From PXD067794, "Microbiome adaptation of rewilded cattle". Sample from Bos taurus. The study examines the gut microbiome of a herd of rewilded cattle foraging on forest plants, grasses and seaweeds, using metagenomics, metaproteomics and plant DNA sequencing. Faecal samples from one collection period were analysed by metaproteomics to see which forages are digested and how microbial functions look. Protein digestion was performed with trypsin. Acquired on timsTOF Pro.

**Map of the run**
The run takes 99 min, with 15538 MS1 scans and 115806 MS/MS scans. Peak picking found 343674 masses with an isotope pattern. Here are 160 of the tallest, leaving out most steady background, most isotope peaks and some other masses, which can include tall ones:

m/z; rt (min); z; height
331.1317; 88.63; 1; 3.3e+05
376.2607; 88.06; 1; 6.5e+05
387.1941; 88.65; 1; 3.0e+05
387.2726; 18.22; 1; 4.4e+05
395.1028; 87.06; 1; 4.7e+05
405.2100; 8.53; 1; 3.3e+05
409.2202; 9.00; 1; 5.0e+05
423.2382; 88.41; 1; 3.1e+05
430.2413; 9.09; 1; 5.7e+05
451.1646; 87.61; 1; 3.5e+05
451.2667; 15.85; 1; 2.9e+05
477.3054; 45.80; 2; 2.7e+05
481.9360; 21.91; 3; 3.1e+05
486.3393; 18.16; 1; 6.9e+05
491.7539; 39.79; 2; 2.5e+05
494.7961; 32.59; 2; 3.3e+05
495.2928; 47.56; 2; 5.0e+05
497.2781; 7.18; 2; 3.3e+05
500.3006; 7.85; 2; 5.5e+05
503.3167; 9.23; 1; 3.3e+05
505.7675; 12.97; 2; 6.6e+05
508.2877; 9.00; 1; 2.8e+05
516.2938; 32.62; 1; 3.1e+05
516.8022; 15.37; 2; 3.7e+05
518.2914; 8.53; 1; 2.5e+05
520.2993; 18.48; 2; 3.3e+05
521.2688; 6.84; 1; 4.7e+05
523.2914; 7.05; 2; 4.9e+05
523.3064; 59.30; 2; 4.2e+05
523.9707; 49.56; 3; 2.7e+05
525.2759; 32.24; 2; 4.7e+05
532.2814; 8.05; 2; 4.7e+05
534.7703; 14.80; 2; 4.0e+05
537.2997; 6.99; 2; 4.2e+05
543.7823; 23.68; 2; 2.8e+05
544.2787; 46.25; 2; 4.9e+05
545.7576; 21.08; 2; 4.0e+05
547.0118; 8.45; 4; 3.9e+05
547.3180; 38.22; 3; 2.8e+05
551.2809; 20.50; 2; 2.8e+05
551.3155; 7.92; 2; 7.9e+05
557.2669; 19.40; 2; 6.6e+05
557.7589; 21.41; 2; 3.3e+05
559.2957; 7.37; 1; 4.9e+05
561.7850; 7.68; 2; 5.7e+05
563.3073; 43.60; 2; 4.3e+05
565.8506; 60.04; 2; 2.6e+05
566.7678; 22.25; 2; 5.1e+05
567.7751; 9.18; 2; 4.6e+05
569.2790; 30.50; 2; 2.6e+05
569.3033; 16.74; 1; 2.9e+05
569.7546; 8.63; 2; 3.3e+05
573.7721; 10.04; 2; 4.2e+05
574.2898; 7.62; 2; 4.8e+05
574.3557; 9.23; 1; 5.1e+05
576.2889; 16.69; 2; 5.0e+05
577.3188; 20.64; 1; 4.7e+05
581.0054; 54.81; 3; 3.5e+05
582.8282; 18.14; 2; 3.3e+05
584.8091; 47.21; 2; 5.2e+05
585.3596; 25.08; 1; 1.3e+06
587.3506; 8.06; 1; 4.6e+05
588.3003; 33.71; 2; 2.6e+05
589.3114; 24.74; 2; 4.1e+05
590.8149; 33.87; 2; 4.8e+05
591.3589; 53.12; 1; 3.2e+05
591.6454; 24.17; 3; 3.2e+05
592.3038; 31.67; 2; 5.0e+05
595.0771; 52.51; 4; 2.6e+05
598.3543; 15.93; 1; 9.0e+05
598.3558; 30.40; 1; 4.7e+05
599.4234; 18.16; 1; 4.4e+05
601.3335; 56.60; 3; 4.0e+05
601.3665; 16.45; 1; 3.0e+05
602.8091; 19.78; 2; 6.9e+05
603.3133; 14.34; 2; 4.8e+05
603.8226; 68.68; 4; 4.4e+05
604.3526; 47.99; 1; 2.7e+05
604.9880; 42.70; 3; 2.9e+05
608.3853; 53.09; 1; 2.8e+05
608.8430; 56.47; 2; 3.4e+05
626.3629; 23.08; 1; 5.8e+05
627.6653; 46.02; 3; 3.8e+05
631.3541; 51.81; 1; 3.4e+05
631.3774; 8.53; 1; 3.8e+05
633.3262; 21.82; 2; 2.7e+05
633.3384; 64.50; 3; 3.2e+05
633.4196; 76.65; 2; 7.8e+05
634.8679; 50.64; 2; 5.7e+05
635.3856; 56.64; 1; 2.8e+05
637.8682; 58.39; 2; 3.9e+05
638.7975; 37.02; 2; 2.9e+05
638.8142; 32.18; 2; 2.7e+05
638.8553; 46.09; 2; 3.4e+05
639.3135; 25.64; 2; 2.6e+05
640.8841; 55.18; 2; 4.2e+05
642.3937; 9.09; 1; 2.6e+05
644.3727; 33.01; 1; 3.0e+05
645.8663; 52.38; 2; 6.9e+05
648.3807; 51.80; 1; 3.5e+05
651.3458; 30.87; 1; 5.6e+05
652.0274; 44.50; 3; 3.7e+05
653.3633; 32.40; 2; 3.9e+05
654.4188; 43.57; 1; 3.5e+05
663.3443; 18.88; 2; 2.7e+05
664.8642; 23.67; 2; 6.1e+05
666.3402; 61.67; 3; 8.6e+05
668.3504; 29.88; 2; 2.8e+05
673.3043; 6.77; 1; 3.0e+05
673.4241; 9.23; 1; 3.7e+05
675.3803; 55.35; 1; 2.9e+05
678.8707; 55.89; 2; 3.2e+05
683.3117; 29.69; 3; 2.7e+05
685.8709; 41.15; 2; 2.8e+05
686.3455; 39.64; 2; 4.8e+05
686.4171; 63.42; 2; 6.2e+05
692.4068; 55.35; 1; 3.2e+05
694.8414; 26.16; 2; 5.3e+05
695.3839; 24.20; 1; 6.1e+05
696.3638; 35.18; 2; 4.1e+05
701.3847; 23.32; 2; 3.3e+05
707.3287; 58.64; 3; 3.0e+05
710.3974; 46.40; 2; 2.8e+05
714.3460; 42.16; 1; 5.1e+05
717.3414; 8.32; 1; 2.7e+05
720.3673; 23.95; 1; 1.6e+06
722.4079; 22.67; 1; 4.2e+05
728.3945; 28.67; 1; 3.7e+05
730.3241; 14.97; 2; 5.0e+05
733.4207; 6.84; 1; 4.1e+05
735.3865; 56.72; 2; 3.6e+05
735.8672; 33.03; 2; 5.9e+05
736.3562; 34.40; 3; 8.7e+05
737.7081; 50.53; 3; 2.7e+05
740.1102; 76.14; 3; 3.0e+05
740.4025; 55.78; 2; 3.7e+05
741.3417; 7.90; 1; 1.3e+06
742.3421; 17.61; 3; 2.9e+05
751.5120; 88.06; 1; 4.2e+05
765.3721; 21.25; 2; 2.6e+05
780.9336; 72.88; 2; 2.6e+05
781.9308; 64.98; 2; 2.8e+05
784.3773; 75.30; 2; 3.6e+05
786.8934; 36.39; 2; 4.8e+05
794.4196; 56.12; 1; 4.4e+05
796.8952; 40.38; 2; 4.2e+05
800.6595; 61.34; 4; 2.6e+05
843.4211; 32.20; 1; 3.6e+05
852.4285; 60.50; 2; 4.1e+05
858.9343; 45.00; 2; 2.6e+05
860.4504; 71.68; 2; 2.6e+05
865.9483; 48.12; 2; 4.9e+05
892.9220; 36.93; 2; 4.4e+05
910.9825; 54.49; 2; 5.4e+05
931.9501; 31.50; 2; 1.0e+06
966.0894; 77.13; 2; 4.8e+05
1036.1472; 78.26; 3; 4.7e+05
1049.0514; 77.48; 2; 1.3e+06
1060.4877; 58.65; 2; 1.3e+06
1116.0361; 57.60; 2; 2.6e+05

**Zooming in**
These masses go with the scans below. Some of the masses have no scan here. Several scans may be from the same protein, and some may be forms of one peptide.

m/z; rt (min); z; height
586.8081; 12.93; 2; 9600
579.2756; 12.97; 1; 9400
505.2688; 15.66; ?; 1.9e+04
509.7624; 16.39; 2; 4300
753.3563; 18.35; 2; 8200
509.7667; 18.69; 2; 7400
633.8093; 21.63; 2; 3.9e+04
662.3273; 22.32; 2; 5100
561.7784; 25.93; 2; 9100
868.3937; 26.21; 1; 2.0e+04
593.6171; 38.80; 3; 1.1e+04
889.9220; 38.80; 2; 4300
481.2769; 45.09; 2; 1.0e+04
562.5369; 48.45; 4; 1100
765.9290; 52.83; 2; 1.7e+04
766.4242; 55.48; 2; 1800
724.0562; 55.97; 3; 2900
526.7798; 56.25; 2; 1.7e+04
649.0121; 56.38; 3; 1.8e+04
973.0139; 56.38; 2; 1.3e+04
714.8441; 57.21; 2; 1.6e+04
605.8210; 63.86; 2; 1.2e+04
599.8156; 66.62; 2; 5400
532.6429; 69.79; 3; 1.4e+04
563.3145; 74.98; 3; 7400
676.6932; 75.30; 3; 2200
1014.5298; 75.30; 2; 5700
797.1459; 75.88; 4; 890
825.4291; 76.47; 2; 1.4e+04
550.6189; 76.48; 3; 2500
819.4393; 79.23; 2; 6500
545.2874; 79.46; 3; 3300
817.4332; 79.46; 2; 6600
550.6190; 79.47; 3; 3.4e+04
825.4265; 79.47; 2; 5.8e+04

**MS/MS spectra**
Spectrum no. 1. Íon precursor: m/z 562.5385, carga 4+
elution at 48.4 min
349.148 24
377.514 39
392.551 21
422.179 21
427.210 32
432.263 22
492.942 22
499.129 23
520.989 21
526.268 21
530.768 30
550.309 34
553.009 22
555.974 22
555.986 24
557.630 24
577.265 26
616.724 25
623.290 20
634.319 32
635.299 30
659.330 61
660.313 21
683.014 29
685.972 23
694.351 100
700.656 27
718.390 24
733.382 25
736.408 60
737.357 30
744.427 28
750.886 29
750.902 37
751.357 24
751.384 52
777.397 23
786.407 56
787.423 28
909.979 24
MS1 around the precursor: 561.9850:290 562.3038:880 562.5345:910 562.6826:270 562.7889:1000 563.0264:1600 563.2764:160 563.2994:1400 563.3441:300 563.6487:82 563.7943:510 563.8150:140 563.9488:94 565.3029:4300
Matched peaks:
- 694.351: y(13)++
- 786.407: y(15)++
- 751.384: y(14)++ M+1
- 683.014: y(19)+++
- 750.886: y(14)++
- 577.265: b(5)
- 557.630: y(16)+++
- 777.397: y(15)-H2O++
Candidate: TVDNFVALATGEKGFGYKDSK
Estimated probability: 90%
From: Peptidyl-prolyl cis-trans isomerase B (PPIB, P80311)

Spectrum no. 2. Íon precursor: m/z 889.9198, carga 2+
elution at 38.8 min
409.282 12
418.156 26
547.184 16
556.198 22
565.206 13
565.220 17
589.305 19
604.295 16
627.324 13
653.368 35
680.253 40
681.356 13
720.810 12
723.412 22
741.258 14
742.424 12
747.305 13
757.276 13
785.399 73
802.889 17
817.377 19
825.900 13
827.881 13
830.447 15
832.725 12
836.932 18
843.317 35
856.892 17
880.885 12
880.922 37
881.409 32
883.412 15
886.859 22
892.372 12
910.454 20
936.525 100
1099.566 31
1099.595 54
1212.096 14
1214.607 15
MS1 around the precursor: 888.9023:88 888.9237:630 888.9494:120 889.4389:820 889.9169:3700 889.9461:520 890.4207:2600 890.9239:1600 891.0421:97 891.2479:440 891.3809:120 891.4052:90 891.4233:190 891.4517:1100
Matched peaks:
- 936.525: y(9)
- 1099.595: y(10)
- 680.253: b(6)
- 880.922: parent-H2O++
- 653.368: y(6)
- 843.317: b(7)
- 881.409: parent-NH3++
- 418.156: b(4)
- 802.889: y(14)++
- 565.220: b(5)
- 1214.607: y(11)
- 681.356: y(12)++
Candidate: SSNEFDYPSVGQLAHK
Estimated probability: 90%
From: Integrin beta-2 (ITGB2, P32592)

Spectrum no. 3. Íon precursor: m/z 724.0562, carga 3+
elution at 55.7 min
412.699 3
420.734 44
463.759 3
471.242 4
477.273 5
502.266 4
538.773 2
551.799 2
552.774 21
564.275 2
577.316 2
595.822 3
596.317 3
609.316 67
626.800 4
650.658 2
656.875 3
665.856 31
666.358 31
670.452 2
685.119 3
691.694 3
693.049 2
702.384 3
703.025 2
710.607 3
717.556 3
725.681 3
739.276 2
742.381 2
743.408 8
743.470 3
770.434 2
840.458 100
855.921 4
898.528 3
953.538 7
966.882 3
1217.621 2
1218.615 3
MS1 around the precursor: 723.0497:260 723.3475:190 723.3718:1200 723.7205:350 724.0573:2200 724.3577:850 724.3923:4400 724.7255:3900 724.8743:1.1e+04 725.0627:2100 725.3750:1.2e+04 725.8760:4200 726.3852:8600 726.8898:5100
Matched peaks:
- 840.458: y(7)
- 609.316: b(11)++
- 420.734: y(7)++
- 666.358: b(12)++ M+1
- 665.856: b(12)++
- 552.774: b(10)++
- 743.408: y(6)
- 953.538: y(8)
- 477.273: y(8)++
- 471.242: b(9)++
- 412.699: b(8)-H2O++
- 1218.615: b(11) M+1
- 1217.621: b(11)
Candidate: DVAM(+15.99)KPPSVYLLPPTREQL
Estimated probability: 80%
From: Ig mu chain C region (A0A3Q1M032), if the peptide is right

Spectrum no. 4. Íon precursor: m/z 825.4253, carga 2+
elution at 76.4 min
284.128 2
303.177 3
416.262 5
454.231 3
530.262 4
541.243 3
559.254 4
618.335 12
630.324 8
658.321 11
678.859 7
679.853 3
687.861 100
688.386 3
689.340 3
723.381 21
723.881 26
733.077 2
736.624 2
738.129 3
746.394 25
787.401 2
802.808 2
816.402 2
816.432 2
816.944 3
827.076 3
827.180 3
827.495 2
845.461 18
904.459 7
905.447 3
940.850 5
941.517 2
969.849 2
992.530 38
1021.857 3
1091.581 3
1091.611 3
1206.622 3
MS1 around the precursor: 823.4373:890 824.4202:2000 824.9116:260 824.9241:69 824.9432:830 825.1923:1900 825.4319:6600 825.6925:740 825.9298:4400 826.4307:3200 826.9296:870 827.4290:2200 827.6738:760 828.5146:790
Matched peaks:
- 687.861: y(11)++
- 992.530: y(7)
- 723.881: y(12)++ M+1
- 746.394: y(5)
- 723.381: y(12)++
- 845.461: y(6)
- 618.335: y(4)
- 658.321: b(7)
- 630.324: y(10)-H2O++
- 678.859: y(11)-H2O++
- 904.459: b(9)
- 416.262: y(3)
- 530.262: int(PADVF)
- 559.254: b(6)
- 303.177: y(2)
- 541.243: b(6)-H2O
- 1206.622: y(9)
Candidate: GFAPADVFVQW(+15.99)LQR
Estimated probability: 90%
From: Ig mu chain C region (A0A3Q1M032)

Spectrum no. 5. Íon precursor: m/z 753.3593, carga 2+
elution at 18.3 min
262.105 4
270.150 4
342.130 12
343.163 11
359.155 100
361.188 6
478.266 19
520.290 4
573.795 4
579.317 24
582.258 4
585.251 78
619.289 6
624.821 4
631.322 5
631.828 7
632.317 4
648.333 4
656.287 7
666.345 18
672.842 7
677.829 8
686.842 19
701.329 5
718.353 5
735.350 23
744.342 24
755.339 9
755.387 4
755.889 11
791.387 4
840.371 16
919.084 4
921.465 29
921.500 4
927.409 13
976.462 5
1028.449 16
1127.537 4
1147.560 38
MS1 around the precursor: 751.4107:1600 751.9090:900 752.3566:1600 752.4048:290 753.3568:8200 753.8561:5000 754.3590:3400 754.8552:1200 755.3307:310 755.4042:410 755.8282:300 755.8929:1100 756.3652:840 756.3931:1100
Matched peaks:
- 359.155: y(3)
- 585.251: y(5)
- 1147.560: b(11)
- 921.465: b(9)
- 579.317: b(5)
- 744.342: parent-H2O++
- 686.842: b(13)++
- 478.266: b(4)
- 666.345: b(6)
- 840.371: y(8)
- 1028.449: y(10)
- 927.409: y(9)
- 342.130: y(3)-NH3
- 343.163: int(SSPA)
- 677.829: b(13)-H2O++
- 656.287: y(6)
- 361.188: b(3)-H2O
- 701.329: y(13)-NH3++
- 1127.537: y(11)
- 262.105: y(2)
- 648.333: b(6)-H2O
Candidate: SKYVTSSPAPEPQD
Estimated probability: 98%
From: Ig mu chain C region (A0A3Q1M032)

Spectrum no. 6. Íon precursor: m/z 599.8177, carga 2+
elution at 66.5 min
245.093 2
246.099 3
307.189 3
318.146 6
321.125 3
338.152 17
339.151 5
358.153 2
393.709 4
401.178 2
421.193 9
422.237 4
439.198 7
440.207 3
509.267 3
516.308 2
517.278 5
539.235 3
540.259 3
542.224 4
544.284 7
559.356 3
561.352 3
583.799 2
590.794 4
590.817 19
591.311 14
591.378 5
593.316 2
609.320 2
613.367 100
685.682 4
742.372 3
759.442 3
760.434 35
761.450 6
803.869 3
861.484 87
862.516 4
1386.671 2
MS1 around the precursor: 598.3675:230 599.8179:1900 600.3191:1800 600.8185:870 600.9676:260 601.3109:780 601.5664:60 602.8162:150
Matched peaks:
- 613.367: y(5)
- 861.484: y(7)
- 760.434: y(6)
- 590.817: parent-H2O++
- 338.152: b(2)
- 591.311: parent-NH3++
- 421.193: b(3)-H2O
- 439.198: b(3)
- 517.278: y(8)-H2O++
- 422.237: y(7)-H2O++
- 307.189: y(5)++
- 516.308: y(4)
Candidate: FW(+3.99)TFPEVLR
Estimated probability: 90%
From: Ig mu chain C region (A0A3Q1M032)

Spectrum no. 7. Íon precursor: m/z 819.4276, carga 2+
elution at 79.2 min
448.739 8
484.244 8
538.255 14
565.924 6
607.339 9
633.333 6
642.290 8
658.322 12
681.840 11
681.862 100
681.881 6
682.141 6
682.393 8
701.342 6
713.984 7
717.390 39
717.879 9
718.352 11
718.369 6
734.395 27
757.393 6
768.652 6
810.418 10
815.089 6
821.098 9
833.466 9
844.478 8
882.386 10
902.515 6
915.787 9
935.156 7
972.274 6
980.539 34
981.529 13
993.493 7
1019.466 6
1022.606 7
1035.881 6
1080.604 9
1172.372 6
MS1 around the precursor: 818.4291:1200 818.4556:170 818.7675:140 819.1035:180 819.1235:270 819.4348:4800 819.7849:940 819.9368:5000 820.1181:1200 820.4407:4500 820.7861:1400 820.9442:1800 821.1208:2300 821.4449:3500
Matched peaks:
- 681.862: y(11)++
- 717.390: y(12)++
- 980.539: y(7)
- 734.395: y(5)
- 658.322: b(7)
- 810.418: parent-H2O++
- 833.466: y(6)
- 633.333: y(10)++
Candidate: GFAPADVFVQW(+3.99)LQR
Estimated probability: 35%
From: Ig mu chain C region (A0A3Q1M032), if the peptide is right

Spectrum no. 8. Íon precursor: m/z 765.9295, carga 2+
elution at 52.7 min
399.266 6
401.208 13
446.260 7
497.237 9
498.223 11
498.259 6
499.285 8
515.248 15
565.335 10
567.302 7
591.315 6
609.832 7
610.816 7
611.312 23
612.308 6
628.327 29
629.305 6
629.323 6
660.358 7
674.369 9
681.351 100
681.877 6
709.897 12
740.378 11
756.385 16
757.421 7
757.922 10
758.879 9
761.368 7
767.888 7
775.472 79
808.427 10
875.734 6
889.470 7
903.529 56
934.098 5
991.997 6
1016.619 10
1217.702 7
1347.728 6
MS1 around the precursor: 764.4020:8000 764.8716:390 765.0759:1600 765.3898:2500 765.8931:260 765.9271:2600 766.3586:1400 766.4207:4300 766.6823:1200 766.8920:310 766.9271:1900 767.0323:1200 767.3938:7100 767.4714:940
Matched peaks:
- 775.472: y(7)
- 903.529: y(8)
- 628.327: b(6)
- 611.312: b(6)-NH3
- 756.385: b(7)
- 515.248: b(5)
- 401.208: b(4)
- 498.223: b(5)-NH3
- 757.922: parent-NH3++ M+1
- 565.335: y(5)
- 1016.619: y(9)
- 497.237: b(5)-H2O
- 757.421: parent-NH3++
- 1217.702: y(11)
Candidate: LAESNIQPIFAVTK
Estimated probability: 90%
From: Integrin beta-2 (ITGB2, P32592)

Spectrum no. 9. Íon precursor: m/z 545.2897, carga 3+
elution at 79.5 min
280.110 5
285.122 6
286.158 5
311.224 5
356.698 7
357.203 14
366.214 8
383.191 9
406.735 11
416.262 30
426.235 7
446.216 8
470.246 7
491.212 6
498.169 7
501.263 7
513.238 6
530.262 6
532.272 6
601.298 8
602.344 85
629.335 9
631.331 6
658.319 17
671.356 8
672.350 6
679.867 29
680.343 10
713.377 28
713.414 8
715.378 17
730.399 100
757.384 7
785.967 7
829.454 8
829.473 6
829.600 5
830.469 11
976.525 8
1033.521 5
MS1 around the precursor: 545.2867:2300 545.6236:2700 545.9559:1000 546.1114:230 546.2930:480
Compared with scan 4, this peptide measures about 15.99 Da lighter. Recurring here: that scan's b(7) and y(3). Shifted by that mass, divided by the ion's charge: that scan's y(4) to 602.344, y(5) to 730.399, y(6) to 829.473, y(7) to 976.525, y(11)++ to 679.867.
Matched peaks:
- 730.399: y(5)
- 602.344: y(4)
- 416.262: y(3)
- 679.867: y(11)++
- 713.377: y(5)-NH3
- 658.319: b(7)
- 715.378: y(12)++
- 383.191: int(PADV)
- 671.356: y(11)-NH3++
- 976.525: y(7)
- 829.473: y(6)
- 530.262: int(PADVF)
- 631.331: y(10)++
Candidate: GFAPADVFVQWLQR
Estimated probability: 99%
From: Ig mu chain C region (A0A3Q1M032)

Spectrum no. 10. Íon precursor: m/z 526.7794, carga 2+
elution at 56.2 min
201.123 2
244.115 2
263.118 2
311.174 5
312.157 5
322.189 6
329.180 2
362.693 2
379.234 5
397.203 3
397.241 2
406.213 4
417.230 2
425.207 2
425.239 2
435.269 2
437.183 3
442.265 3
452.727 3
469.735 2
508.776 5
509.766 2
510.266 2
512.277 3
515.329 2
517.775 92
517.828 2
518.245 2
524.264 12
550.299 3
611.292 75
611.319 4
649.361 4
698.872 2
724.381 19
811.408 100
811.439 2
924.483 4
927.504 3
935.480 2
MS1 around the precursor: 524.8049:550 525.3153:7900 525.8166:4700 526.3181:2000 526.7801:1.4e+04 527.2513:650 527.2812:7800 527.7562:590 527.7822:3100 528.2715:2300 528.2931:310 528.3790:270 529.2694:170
Matched peaks:
- 811.408: y(6)
- 517.775: parent-H2O++
- 611.292: y(4)
- 724.381: y(5)
- 524.264: y(3)
- 322.189: y(2)
- 311.174: b(3)-H2O
- 312.157: b(3)-NH3
- 406.213: y(6)++
- 924.483: y(7)
- 437.183: int(SW(+15.99)F)
- 442.265: b(4)
- 512.277: b(5)-NH3
- 397.203: y(6)-H2O++
- 362.693: y(5)++
- 201.123: int(IS)
- 425.239: b(4)-NH3
- 329.180: b(3)
Candidate: QISLSW(+15.99)FR
Estimated probability: 90%
From: Ig mu chain C region (A0A3Q1M032)

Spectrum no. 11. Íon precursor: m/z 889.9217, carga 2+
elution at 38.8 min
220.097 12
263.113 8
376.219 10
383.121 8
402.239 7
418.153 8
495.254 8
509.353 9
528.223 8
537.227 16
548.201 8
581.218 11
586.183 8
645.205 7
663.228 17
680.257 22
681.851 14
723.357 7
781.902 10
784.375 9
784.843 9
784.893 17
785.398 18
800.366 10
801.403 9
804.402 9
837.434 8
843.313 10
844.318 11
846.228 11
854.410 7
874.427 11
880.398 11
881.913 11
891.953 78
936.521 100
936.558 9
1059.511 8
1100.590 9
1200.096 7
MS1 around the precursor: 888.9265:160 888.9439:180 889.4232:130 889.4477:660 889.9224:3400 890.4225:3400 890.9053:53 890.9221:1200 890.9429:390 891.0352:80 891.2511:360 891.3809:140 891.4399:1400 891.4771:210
The same precursor as scan 2 and at about the same time. Recurring here: scan 2's b(4), b(6), b(7) and y(9).
Matched peaks:
- 936.521: y(9)
- 680.257: b(6)
- 663.228: b(6)-NH3
- 844.318: b(7) M+1
- 843.313: b(7)
- 548.201: b(5)-NH3
- 418.153: b(4)
Candidate: SSNEFDYPSVGQLAHK
Estimated probability: 60%
From: Integrin beta-2 (ITGB2, P32592), if the peptide is right

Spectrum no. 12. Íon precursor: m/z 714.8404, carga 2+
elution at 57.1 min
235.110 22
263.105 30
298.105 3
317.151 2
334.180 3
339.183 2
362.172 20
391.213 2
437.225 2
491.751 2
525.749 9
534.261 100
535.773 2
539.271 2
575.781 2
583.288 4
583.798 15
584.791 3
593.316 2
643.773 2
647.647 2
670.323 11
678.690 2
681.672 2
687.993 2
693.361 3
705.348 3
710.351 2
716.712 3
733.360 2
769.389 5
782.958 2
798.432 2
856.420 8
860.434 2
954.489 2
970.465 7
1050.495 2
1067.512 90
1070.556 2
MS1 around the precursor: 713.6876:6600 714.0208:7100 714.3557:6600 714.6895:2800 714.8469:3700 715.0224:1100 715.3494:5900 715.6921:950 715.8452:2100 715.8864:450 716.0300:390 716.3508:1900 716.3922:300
Matched peaks:
- 534.261: y(9)++
- 1067.512: y(9)
- 263.105: b(2)
- 235.110: a(2)
- 362.172: b(3)
- 583.798: y(10)++
- 670.323: y(5)
- 525.749: y(9)-NH3++
- 856.420: y(7)
- 970.465: y(8)
- 769.389: y(6)
- 583.288: y(4)
- 334.180: a(3)
- 1050.495: y(9)-NH3
Candidate: DFVPNSVSFSW(+15.99)K
Estimated probability: 70%
From: Ig mu chain C region (A0A3Q1M032), if the peptide is right

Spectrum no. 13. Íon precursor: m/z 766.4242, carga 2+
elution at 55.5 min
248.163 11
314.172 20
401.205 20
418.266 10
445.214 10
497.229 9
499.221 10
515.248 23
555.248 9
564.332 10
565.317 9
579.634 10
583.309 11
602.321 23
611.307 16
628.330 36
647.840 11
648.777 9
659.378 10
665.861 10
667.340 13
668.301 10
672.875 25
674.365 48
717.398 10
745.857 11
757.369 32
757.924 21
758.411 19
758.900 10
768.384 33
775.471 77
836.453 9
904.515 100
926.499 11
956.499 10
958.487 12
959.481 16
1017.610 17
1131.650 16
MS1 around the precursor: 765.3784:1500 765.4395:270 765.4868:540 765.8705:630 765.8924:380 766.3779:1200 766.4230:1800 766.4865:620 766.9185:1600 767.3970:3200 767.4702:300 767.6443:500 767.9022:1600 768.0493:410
Against scan 8, the neutral mass is about 0.99 Da heavier. Recurring here: that scan's b(4), b(5), b(6) and y(7). Shifted by that mass: scan 8's b(7) to 757.369, y(8) to 904.515, y(9) to 1017.610.
Matched peaks:
- 904.515: y(8)
- 775.471: y(7)
- 674.365: y(12)++
- 628.330: b(6)
- 757.369: b(7)
- 515.248: b(5)
- 314.172: b(3)
- 401.205: b(4)
- 1017.610: y(9)
- 1131.650: y(10)
- 611.307: b(6)-NH3
- 248.163: y(2)
- 665.861: y(12)-NH3++
- 418.266: y(4)
- 497.229: b(5)-H2O
Candidate: LAESNIQ(+0.98)PIFAVTK
Estimated probability: 99%
From: Integrin beta-2 (ITGB2, P32592)

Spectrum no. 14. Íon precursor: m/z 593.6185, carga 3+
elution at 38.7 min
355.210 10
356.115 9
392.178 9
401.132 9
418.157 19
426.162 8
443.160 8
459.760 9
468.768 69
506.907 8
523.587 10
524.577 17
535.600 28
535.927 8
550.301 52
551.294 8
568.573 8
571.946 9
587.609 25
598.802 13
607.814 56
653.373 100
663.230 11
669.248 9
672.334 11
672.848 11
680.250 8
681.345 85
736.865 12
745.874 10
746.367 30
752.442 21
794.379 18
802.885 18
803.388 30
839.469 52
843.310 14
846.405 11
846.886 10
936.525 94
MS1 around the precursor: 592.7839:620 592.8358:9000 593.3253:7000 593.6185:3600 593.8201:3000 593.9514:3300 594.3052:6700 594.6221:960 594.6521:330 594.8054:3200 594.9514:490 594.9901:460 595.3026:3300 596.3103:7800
Same neutral mass as scan 2, in a different charge state and at about the same time. Recurring here: that scan's b(4), b(6), b(7), y(6), y(9), y(12)++ and y(14)++.
Matched peaks:
- 653.373: y(6)
- 936.525: y(9)
- 681.345: y(12)++
- 468.768: y(9)++
- 607.814: y(11)++
- 550.301: y(10)++
- 839.469: y(8)
- 803.388: y(14)++ M+1
- 587.609: parent-H2O+++
- 752.442: y(7)
- 418.157: b(4)
- 802.885: y(14)++
- 794.379: y(14)-NH3++
- 843.310: b(7)
- 598.802: y(11)-H2O++
- 736.865: y(13)-H2O++
- 672.334: y(12)-H2O++
- 846.405: y(15)++
- 663.230: b(6)-NH3
- 745.874: y(13)++
- 355.210: y(3)
- 459.760: y(9)-H2O++
- 401.132: b(4)-NH3
- 680.250: b(6)
Candidate: SSNEFDYPSVGQLAHK
Estimated probability: 99%
From: Integrin beta-2 (ITGB2, P32592)

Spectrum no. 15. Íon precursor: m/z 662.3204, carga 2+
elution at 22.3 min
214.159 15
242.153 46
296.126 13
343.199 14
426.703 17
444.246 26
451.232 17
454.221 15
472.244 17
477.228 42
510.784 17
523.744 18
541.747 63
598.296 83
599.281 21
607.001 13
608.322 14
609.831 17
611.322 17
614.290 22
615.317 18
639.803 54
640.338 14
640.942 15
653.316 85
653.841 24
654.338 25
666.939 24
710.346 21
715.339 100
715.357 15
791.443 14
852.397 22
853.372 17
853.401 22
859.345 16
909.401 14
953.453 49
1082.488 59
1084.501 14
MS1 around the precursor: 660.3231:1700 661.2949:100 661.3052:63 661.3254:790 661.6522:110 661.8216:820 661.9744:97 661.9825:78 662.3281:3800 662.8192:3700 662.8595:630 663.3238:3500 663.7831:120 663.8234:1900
Matched peaks:
- 715.339: y(5)
- 653.316: parent-H2O++
- 598.296: y(9)++
- 541.747: y(8)++
- 1082.488: y(8)
- 953.453: y(7)
- 242.153: b(2)
- 477.228: y(7)++
- 444.246: a(4)
- 853.401: y(6) M+1
- 852.397: y(6)
- 614.290: y(4)
- 710.346: b(6)
- 472.244: b(4)
- 426.703: y(6)++
- 451.232: y(3)
- 214.159: a(2)
- 454.221: b(4)-H2O
- 343.199: a(3)
Candidate: (+57.02)-ALETHTYFER
Estimated probability: 85%
From: Ig mu chain C region (A0A3Q1M032)

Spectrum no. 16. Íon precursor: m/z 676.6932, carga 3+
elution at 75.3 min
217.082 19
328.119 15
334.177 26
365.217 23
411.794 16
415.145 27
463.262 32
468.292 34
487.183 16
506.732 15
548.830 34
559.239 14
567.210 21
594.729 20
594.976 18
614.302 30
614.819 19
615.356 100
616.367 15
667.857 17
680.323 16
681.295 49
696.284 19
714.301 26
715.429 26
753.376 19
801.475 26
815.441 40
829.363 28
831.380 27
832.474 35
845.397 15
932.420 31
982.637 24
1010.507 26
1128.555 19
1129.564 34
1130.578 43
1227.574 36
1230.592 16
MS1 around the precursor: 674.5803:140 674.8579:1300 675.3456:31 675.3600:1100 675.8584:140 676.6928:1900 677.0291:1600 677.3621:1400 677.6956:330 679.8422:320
Matched peaks:
- 615.356: y(5)
- 468.292: y(4)
- 548.830: y(10)++
- 932.420: b(9)
- 415.145: b(4)-H2O
- 334.177: int(SVF)
- 714.301: b(7)-H2O
- 801.475: y(7)
- 1128.555: b(11)
- 217.082: b(2)
- 845.397: b(8)
Candidate: SESEAEVLSPVVSVFVPPR
Estimated probability: 90%
From: Ig mu chain C region (A0A3Q1M032)

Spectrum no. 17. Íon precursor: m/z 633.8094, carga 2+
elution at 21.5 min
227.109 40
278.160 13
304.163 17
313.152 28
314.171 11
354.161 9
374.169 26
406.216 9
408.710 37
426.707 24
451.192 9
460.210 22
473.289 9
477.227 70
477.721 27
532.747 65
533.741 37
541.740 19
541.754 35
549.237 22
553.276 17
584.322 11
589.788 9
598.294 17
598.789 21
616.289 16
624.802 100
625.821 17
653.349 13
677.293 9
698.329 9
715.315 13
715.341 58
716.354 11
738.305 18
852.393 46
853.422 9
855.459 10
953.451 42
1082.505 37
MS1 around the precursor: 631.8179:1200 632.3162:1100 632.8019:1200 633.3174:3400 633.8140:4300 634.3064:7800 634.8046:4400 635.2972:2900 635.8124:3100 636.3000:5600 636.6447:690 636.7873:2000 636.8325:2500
Compared with scan 15, this peptide measures about 57.02 Da lighter. Recurring here: scan 15's y(5), y(6), y(6)++, y(7), y(7)++, y(8), y(8)++ and y(9)++.
Matched peaks:
- 624.802: parent-H2O++
- 477.227: y(7)++
- 532.747: y(8)-H2O++
- 715.341: y(5)
- 852.393: y(6)
- 953.451: y(7)
- 1082.505: y(8)
- 541.754: y(8)++
- 426.707: y(6)++
- 304.163: y(2)
- 598.294: y(9)++
- 314.171: b(3)
- 589.788: y(9)-NH3++
Candidate: ALETHTYFER
Estimated probability: 99%
From: Ig mu chain C region (A0A3Q1M032)

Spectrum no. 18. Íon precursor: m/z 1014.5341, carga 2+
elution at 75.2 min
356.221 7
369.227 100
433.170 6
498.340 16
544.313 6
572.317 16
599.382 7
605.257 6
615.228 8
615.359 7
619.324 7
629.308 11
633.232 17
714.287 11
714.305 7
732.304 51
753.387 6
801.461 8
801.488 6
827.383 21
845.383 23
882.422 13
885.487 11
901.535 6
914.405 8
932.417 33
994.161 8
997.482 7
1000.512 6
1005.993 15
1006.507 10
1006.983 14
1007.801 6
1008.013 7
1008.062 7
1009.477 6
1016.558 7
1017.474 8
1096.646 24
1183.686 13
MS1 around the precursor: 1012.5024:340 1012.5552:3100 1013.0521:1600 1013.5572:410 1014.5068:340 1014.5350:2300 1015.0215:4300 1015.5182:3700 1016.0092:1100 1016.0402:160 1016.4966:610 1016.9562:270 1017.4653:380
Same neutral mass as scan 16, at another charge and at about the same time. Shared peaks include scan 16's b(8), b(9), y(5) and y(7).
Matched peaks:
- 369.227: y(3)
- 732.304: b(7)
- 932.417: b(9)
- 1096.646: y(10)
- 845.383: b(8)
- 827.383: b(8)-H2O
- 633.232: b(6)
- 1183.686: y(11)
- 714.287: b(7)-H2O
- 801.461: y(7)
- 914.405: b(9)-H2O
- 615.228: b(6)-H2O
- 615.359: y(5)
Candidate: SESEAEVLSPVVSVFVPPR
Estimated probability: 90%
From: Ig mu chain C region (A0A3Q1M032)

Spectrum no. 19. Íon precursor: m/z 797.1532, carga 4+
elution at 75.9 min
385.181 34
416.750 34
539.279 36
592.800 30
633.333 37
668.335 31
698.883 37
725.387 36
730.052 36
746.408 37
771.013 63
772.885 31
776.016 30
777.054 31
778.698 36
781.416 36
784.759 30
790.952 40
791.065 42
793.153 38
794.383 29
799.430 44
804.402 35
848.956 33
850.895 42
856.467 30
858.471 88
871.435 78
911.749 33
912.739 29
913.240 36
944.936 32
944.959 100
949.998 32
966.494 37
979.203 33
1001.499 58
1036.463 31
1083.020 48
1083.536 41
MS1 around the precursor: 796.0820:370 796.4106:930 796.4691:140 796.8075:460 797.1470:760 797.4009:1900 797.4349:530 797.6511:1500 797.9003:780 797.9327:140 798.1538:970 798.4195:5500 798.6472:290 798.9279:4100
Matched peaks:
- 944.959: y(16)++
- 858.471: b(8)
- 871.435: y(15)++
- 1001.499: y(17)++
- 1083.020: y(18)++
- 592.800: b(10)++
Candidate: AKGYPIDLYYLM(+15.99)DLSYSM(+15.99)VDDLVNVKK
Estimated probability: 60%
From: Integrin beta-2 (ITGB2, P32592), if the peptide is right

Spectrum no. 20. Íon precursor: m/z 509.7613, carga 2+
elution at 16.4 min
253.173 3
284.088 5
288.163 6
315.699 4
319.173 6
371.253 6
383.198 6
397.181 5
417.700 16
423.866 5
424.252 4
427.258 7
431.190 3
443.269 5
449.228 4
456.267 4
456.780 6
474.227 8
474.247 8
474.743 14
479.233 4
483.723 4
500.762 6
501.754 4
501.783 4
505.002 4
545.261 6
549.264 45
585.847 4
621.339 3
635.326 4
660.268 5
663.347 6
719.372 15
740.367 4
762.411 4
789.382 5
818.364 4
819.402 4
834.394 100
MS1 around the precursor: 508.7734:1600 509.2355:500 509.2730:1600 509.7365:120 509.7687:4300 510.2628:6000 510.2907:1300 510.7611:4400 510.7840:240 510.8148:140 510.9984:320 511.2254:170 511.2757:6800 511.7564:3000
Matched peaks:
- 834.394: y(8)
- 549.264: y(5)
- 417.700: y(8)++
- 719.372: y(7)
- 474.247: y(9)++
- 319.173: y(3)
- 500.762: parent-H2O++
- 431.190: y(4)-NH3
Candidate: ALN(+0.98)GITESGR
Estimated probability: 99%
From: Integrin beta-2 (ITGB2, P32592)

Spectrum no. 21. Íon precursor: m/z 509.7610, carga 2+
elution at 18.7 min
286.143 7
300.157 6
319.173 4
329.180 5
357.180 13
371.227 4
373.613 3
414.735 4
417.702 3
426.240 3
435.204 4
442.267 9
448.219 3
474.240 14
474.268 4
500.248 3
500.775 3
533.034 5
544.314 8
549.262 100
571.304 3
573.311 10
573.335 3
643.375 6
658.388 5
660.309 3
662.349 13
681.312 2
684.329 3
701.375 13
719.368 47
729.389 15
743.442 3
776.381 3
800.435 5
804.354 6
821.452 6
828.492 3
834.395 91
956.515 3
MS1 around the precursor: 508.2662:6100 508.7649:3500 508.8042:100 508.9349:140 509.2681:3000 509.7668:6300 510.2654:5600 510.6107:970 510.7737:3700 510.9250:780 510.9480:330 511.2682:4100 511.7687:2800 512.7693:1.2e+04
Same precursor as scan 20, but 2 min later. The peaks in common include scan 20's y(3), y(5), y(7), y(8), y(8)++ and y(9)++.
Matched peaks:
- 549.262: y(5)
- 834.395: y(8)
- 719.368: y(7)
- 474.240: y(9)++
- 357.180: b(4)
- 662.349: y(6)
- 300.157: b(3)
- 329.180: a(4)
- 319.173: y(3)
- 448.219: y(4)
- 571.304: b(6)
- 417.702: y(8)++
Candidate: ALN(+0.98)GITESGR
Estimated probability: 99%
From: Integrin beta-2 (ITGB2, P32592)

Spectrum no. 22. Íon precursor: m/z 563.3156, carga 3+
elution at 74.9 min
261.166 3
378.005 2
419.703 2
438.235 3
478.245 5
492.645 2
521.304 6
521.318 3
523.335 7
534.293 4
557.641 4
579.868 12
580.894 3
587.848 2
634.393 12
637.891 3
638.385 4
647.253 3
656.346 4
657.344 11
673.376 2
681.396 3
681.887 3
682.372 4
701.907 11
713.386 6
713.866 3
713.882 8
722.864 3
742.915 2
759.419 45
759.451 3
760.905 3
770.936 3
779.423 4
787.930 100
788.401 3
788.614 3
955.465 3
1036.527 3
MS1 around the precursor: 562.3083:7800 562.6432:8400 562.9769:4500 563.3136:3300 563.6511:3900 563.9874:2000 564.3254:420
Matched peaks:
- 787.930: y(15)++
- 759.419: y(14)++
- 634.393: y(6)
- 579.868: y(11)++
- 701.907: y(13)++
- 523.335: y(10)++
- 521.304: y(5)
- 478.245: b(9)++
- 779.423: y(15)-NH3++
- 557.641: parent-NH3+++
- 419.703: b(8)-H2O++
- 742.915: b(14)++
Candidate: IGDEDIGRVVIGLFGK
Estimated probability: 99%
From: Peptidyl-prolyl cis-trans isomerase B (PPIB, P80311)

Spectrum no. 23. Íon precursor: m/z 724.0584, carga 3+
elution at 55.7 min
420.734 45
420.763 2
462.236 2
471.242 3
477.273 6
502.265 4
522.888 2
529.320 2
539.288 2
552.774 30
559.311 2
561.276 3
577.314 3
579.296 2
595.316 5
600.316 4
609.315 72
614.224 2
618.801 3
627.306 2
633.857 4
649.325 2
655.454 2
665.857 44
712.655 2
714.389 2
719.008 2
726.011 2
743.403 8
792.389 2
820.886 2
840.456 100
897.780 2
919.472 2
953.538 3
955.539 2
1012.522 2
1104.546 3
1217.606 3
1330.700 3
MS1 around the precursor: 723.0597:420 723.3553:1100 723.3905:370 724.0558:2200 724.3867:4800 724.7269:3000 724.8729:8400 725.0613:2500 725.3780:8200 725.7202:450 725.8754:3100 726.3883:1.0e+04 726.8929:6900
Matched peaks:
- 840.456: y(7)
- 609.315: b(11)++
- 420.734: y(7)++
- 665.857: b(12)++
- 552.774: b(10)++
- 743.403: y(6)
- 477.273: y(8)++
- 600.316: b(11)-H2O++
- 1330.700: b(12)
- 953.538: y(8)
- 1217.606: b(11)
- 471.242: b(9)++
- 561.276: b(5)
- 1104.546: b(10)
- 714.389: b(13)++
- 462.236: b(9)-H2O++
Candidate: DVAM(+15.99)KPPSVYLLPPTREQL
Estimated probability: 85%
From: Ig mu chain C region (A0A3Q1M032)

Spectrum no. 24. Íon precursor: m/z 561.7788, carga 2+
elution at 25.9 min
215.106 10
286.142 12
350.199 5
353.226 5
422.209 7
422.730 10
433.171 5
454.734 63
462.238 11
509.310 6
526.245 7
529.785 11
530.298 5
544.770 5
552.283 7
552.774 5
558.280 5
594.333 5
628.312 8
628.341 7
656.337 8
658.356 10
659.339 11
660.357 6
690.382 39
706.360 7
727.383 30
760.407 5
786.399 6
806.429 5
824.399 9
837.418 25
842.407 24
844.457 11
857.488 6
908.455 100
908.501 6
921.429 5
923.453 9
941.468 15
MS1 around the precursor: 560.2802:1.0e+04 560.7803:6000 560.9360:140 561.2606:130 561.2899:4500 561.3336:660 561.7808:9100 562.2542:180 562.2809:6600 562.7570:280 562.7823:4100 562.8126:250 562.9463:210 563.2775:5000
Matched peaks:
- 908.455: y(8)
- 454.734: y(8)++
- 690.382: y(6)
- 837.418: y(7)
- 842.407: b(8)
- 941.468: b(9)
- 286.142: b(3)
- 462.238: b(9)-H2O++
- 844.457: y(8)-CH4SO
- 215.106: b(2)
- 422.730: y(8)-CH4SO++
- 923.453: b(9)-H2O
- 824.399: b(8)-H2O
- 433.171: b(4)
- 552.774: parent-H2O++
Candidate: DVAM(+15.99)KPPSVY
Estimated probability: 98%
From: Ig mu chain C region (A0A3Q1M032)

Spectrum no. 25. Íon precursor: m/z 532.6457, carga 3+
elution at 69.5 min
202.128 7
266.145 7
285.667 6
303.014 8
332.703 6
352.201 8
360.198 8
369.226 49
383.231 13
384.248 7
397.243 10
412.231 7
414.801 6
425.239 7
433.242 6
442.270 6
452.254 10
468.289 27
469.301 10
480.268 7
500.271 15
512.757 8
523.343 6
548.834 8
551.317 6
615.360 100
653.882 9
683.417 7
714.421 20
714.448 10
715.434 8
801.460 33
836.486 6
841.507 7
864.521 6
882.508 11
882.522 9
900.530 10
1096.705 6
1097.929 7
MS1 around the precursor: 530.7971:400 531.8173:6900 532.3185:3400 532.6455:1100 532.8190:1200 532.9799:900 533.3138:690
Compared with scan 18, this peptide measures about 432.14 Da lighter. The peaks in common include that scan's y(3), y(5) and y(7). Moved by the same mass: scan 18's b(9) to 500.271 (b(5) here).
Matched peaks:
- 615.360: y(5)
- 369.226: y(3)
- 801.460: y(7)
- 468.289: y(4)
- 714.421: y(6)
- 500.271: b(5)
- 383.231: int(SPVV)
- 882.508: b(9)
- 900.530: y(8)
- 397.243: int(VLSP)
- 882.522: y(8)-H2O
- 352.201: y(3)-NH3
- 548.834: y(10)++
- 433.242: int(VSVF)
Candidate: AEVLSPVVSVFVPPR
Estimated probability: 99%
From: Ig mu chain C region (A0A3Q1M032)

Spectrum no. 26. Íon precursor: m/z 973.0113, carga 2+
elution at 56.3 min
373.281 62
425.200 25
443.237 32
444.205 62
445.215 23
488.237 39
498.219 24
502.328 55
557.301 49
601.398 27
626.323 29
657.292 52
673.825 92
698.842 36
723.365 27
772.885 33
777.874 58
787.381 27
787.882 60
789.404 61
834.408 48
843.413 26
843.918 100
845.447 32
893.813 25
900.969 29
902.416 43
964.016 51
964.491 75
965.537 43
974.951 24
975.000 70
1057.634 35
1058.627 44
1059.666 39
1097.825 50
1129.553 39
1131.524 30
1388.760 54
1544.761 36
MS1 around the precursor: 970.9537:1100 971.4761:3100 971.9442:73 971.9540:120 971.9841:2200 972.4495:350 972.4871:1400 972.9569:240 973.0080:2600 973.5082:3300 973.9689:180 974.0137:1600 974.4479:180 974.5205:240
Matched peaks:
- 964.491: parent-NH3++
- 373.281: y(3)
- 444.205: b(5)
- 777.874: b(15)-H2O++
- 502.328: y(4)
- 1388.760: y(12)
- 964.016: parent-H2O++
- 557.301: b(6)
- 834.408: b(16)-H2O++
- 1057.634: y(9)
- 1131.524: b(11)
- 626.323: b(7)-H2O
- 601.398: y(5)
- 843.413: b(16)++
Candidate: SAVGELSEDSRNVVELIK
Estimated probability: 90%
From: Integrin beta-2 (ITGB2, P32592)

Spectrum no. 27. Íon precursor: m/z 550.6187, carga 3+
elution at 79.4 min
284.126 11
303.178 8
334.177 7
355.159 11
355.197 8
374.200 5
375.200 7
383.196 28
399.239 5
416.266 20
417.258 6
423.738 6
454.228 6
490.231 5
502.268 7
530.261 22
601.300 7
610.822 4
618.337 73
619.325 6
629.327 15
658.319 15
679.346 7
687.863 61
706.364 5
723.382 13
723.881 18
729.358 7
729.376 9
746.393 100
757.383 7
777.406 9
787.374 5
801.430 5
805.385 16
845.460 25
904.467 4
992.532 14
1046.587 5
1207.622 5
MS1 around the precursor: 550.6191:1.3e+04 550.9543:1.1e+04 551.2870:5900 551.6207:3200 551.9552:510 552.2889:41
Same neutral mass as scan 4, in a different charge state, but 3 min later. Shared peaks include scan 4's y(2), y(3), y(4), y(5), y(6), y(7), y(11)++ and y(12)++.
Matched peaks:
- 746.393: y(5)
- 618.337: y(4)
- 687.863: y(11)++
- 383.196: int(PADV)
- 845.460: y(6)
- 530.261: int(PADVF)
- 416.266: y(3)
- 723.881: y(12)++ M+1
- 805.385: b(8)
- 629.327: int(PADVFV)
- 658.319: b(7)
- 992.532: y(7)
- 723.382: y(12)++
- 284.126: int(PAD)
- 355.159: int(APAD)
- 729.376: y(5)-NH3
- 303.178: y(2)
- 375.200: int(FVQ)
- 679.346: y(11)-NH3++
- 787.374: b(8)-H2O
- 399.239: y(3)-NH3
- 904.467: b(9)
Candidate: GFAPADVFVQW(+15.99)LQR
Estimated probability: 90%
From: Ig mu chain C region (A0A3Q1M032)

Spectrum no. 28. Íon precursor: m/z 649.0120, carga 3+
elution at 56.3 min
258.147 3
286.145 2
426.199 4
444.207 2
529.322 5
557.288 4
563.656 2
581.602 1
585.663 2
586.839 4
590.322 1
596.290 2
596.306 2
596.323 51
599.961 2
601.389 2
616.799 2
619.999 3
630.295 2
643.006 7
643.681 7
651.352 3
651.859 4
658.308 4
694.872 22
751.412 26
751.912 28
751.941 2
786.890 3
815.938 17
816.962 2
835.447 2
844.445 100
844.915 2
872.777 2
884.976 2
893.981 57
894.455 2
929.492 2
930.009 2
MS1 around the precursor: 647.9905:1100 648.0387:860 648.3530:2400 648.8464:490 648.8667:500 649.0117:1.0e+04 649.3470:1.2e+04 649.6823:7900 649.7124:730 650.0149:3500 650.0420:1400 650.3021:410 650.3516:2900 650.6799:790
Same neutral mass as scan 26, in a different charge state and at about the same time. The peaks in common include that scan's b(5), b(6) and y(5).
Matched peaks:
- 844.445: y(15)++
- 893.981: y(16)++
- 596.323: y(16)+++
- 751.912: y(13)++ M+1
- 751.412: y(13)++
- 694.872: y(12)++
- 815.938: y(14)++
- 643.006: parent-H2O+++
- 529.322: y(9)++
- 557.288: b(6)
- 651.859: y(11)++ M+1
- 426.199: b(5)-H2O
- 586.839: y(10)++
- 258.147: b(3)
- 651.352: y(11)++
- 619.999: y(17)+++
- 786.890: b(15)++
- 835.447: y(15)-H2O++
- 601.389: y(5)
- 444.207: b(5)
- 884.976: y(16)-H2O++
- 929.492: y(17)++
Candidate: SAVGELSEDSRNVVELIK
Estimated probability: 99%
From: Integrin beta-2 (ITGB2, P32592)

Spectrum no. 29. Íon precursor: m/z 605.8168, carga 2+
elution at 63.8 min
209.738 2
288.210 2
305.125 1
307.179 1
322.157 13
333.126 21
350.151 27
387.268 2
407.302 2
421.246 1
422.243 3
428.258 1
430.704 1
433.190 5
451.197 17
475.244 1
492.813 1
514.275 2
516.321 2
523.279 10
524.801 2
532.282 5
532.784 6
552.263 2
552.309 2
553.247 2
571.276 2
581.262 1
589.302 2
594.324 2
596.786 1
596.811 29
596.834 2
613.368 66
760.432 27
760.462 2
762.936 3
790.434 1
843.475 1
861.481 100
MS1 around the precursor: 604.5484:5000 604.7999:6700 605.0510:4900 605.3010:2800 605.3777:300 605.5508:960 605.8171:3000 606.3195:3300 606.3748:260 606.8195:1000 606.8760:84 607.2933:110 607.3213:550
Against scan 6, this peptide measures about 12.00 Da heavier. Shared peaks include scan 6's y(4), y(5), y(6) and y(7). Shifted by that mass: scan 6's b(2) to 350.151, b(3) to 451.197.
Matched peaks:
- 861.481: y(7)
- 613.368: y(5)
- 596.811: parent-H2O++
- 760.432: y(6)
- 350.151: b(2)
- 451.197: b(3)
- 322.157: a(2)
- 523.279: y(8)-H2O++
- 532.784: y(8)++ M+1
- 433.190: b(3)-H2O
- 532.282: y(8)++
- 422.243: y(7)-H2O++
- 516.321: y(4)
- 387.268: y(3)
- 843.475: y(7)-H2O
Candidate: FW(+15.99)TFPEVLR
Estimated probability: 90%
From: Ig mu chain C region (A0A3Q1M032)

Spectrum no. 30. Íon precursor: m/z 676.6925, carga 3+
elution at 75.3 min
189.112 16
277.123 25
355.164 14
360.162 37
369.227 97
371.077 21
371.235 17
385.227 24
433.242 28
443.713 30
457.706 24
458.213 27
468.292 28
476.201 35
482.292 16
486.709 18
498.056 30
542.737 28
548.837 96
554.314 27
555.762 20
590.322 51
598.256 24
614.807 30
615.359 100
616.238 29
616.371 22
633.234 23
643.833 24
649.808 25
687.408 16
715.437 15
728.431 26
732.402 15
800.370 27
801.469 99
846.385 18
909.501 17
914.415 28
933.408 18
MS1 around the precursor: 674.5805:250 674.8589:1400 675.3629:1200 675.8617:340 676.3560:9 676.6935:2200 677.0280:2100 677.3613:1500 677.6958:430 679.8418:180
The same neutral mass as scan 18, at another charge and at about the same time. Recurring here: scan 18's b(6), y(3), y(5) and y(7).
Matched peaks:
- 615.359: y(5)
- 801.469: y(7)
- 369.227: y(3)
- 548.837: y(10)++
- 433.242: int(VSVF)
- 468.292: y(4)
- 914.415: b(9)-H2O
- 633.234: b(6)
Candidate: SESEAEVLSPVVSVFVPPR
Estimated probability: 90%
From: Ig mu chain C region (A0A3Q1M032)

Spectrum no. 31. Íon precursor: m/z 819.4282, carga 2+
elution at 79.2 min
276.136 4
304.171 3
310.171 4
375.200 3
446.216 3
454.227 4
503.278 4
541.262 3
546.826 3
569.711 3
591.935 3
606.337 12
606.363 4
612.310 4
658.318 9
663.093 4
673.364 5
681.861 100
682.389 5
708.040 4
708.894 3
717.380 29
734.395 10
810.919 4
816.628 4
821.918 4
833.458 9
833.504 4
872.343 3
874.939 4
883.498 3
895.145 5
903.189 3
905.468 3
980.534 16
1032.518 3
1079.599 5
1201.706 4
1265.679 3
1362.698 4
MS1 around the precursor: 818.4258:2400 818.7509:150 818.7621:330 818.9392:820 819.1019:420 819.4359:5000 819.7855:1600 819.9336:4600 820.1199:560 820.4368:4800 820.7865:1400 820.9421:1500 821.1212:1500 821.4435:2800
Against scan 9, the neutral mass is about 3.99 Da heavier. Recurring here: scan 9's b(7). Shifted by that mass, divided by the ion's charge: scan 9's y(4) to 606.337, y(5) to 734.395, y(6) to 833.458, y(7) to 980.534, y(11)++ to 681.861.
Matched peaks:
- 681.861: y(11)++
- 717.380: y(12)++
- 980.534: y(7)
- 606.337: y(4)
- 734.395: y(5)
- 833.458: y(6)
- 658.318: b(7)
- 1079.599: y(8)
- 1362.698: y(11)
- 810.919: parent-NH3++
- 276.136: b(3)
- 1032.518: b(10)
- 375.200: int(FVQ)
- 1265.679: y(10)
Candidate: GFAPADVFVQW(+3.99)LQR
Estimated probability: 85%
From: Ig mu chain C region (A0A3Q1M032)

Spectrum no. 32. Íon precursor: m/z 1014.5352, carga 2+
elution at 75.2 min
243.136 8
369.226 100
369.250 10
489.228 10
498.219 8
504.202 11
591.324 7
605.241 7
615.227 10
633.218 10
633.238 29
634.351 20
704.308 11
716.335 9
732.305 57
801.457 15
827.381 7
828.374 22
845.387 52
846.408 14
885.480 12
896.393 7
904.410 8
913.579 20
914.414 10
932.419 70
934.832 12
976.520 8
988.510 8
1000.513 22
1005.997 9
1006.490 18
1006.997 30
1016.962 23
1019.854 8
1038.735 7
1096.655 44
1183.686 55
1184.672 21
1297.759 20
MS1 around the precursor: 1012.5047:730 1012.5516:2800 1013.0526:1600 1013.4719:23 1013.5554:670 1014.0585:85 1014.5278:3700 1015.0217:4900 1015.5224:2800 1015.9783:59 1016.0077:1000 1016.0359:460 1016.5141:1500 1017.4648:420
Same neutral mass as scan 30, at another charge and at about the same time. The peaks in common include scan 30's b(6), y(3) and y(7).
Matched peaks:
- 369.226: y(3)
- 932.419: b(9)
- 732.305: b(7)
- 1183.686: y(11)
- 845.387: b(8)
- 1096.655: y(10)
- 633.238: b(6)
- 801.457: y(7)
- 504.202: b(5)
- 704.308: a(7)
- 615.227: b(6)-H2O
- 914.414: b(9)-H2O
- 827.381: b(8)-H2O
- 605.241: a(6)
Candidate: SESEAEVLSPVVSVFVPPR
Estimated probability: 90%
From: Ig mu chain C region (A0A3Q1M032)

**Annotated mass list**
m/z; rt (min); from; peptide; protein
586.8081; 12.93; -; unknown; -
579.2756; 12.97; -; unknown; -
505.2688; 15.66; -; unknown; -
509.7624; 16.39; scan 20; ALN(+0.98)GITESGR; ITGB2
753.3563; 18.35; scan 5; SKYVTSSPAPEPQD; Ig mu chain C region (A0A3Q1M032)
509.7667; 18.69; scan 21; ALN(+0.98)GITESGR; ITGB2
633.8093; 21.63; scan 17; ALETHTYFER; Ig mu chain C region (A0A3Q1M032)
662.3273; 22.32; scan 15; (+57.02)-ALETHTYFER; Ig mu chain C region (A0A3Q1M032)
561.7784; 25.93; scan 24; DVAM(+15.99)KPPSVY; Ig mu chain C region (A0A3Q1M032)
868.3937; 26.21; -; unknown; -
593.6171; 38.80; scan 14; SSNEFDYPSVGQLAHK; ITGB2
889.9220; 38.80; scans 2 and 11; SSNEFDYPSVGQLAHK; ITGB2
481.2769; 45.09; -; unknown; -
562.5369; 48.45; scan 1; TVDNFVALATGEKGFGYKDSK; PPIB
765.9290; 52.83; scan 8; LAESNIQPIFAVTK; ITGB2
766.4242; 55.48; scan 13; LAESNIQ(+0.98)PIFAVTK; ITGB2
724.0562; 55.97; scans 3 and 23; DVAM(+15.99)KPPSVYLLPPTREQL; Ig mu chain C region (A0A3Q1M032)
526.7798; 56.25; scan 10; QISLSW(+15.99)FR; Ig mu chain C region (A0A3Q1M032)
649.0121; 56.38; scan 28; SAVGELSEDSRNVVELIK; ITGB2
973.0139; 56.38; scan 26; SAVGELSEDSRNVVELIK; ITGB2
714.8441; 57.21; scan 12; DFVPNSVSFSW(+15.99)K (uncertain); Ig mu chain C region (A0A3Q1M032), if the peptide is right
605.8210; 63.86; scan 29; FW(+15.99)TFPEVLR; Ig mu chain C region (A0A3Q1M032)
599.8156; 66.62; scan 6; FW(+3.99)TFPEVLR; Ig mu chain C region (A0A3Q1M032)
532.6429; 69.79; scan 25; AEVLSPVVSVFVPPR; Ig mu chain C region (A0A3Q1M032)
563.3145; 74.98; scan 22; IGDEDIGRVVIGLFGK; PPIB
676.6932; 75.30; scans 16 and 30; SESEAEVLSPVVSVFVPPR; Ig mu chain C region (A0A3Q1M032)
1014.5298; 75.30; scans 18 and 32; SESEAEVLSPVVSVFVPPR; Ig mu chain C region (A0A3Q1M032)
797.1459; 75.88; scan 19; AKGYPIDLYYLM(+15.99)DLSYSM(+15.99)VDDLVNVKK (uncertain); ITGB2, if the peptide is right
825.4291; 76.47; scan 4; GFAPADVFVQW(+15.99)LQR; Ig mu chain C region (A0A3Q1M032)
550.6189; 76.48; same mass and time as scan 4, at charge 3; GFAPADVFVQW(+15.99)LQR; Ig mu chain C region (A0A3Q1M032)
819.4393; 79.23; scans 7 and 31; GFAPADVFVQW(+3.99)LQR; Ig mu chain C region (A0A3Q1M032)
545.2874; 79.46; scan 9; GFAPADVFVQWLQR; Ig mu chain C region (A0A3Q1M032)
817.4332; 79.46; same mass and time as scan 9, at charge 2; GFAPADVFVQWLQR; Ig mu chain C region (A0A3Q1M032)
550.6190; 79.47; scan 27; GFAPADVFVQW(+15.99)LQR; Ig mu chain C region (A0A3Q1M032)
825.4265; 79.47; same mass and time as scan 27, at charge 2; GFAPADVFVQW(+15.99)LQR; Ig mu chain C region (A0A3Q1M032)

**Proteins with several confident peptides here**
- Scans 1 and 22: 2 peptides of Peptidyl-prolyl cis-trans isomerase B (PPIB, P80311). These scans cover residues 52-67 and 72-92 of its 216 residues.
- Scans 2, 8, 13, 14, 20, 21, 26 and 28: 4 peptides of Integrin beta-2 (ITGB2, P32592). These scans cover residues 156-165, 295-324 and 340-357 of its 769 residues. Scans 11 and 19 may belong here too.
- Scans 4, 5, 6, 9, 10, 15, 16, 17, 18, 23, 24, 25, 27, 29, 30, 31 and 32: 9 peptides of Ig mu chain C region (A0A3Q1M032). These scans cover residues 99-107, 154-172, 196-203, 317-326, 373-391, 405-418 and 425-438 of its 503 residues. Scans 3, 7 and 12 may belong here too.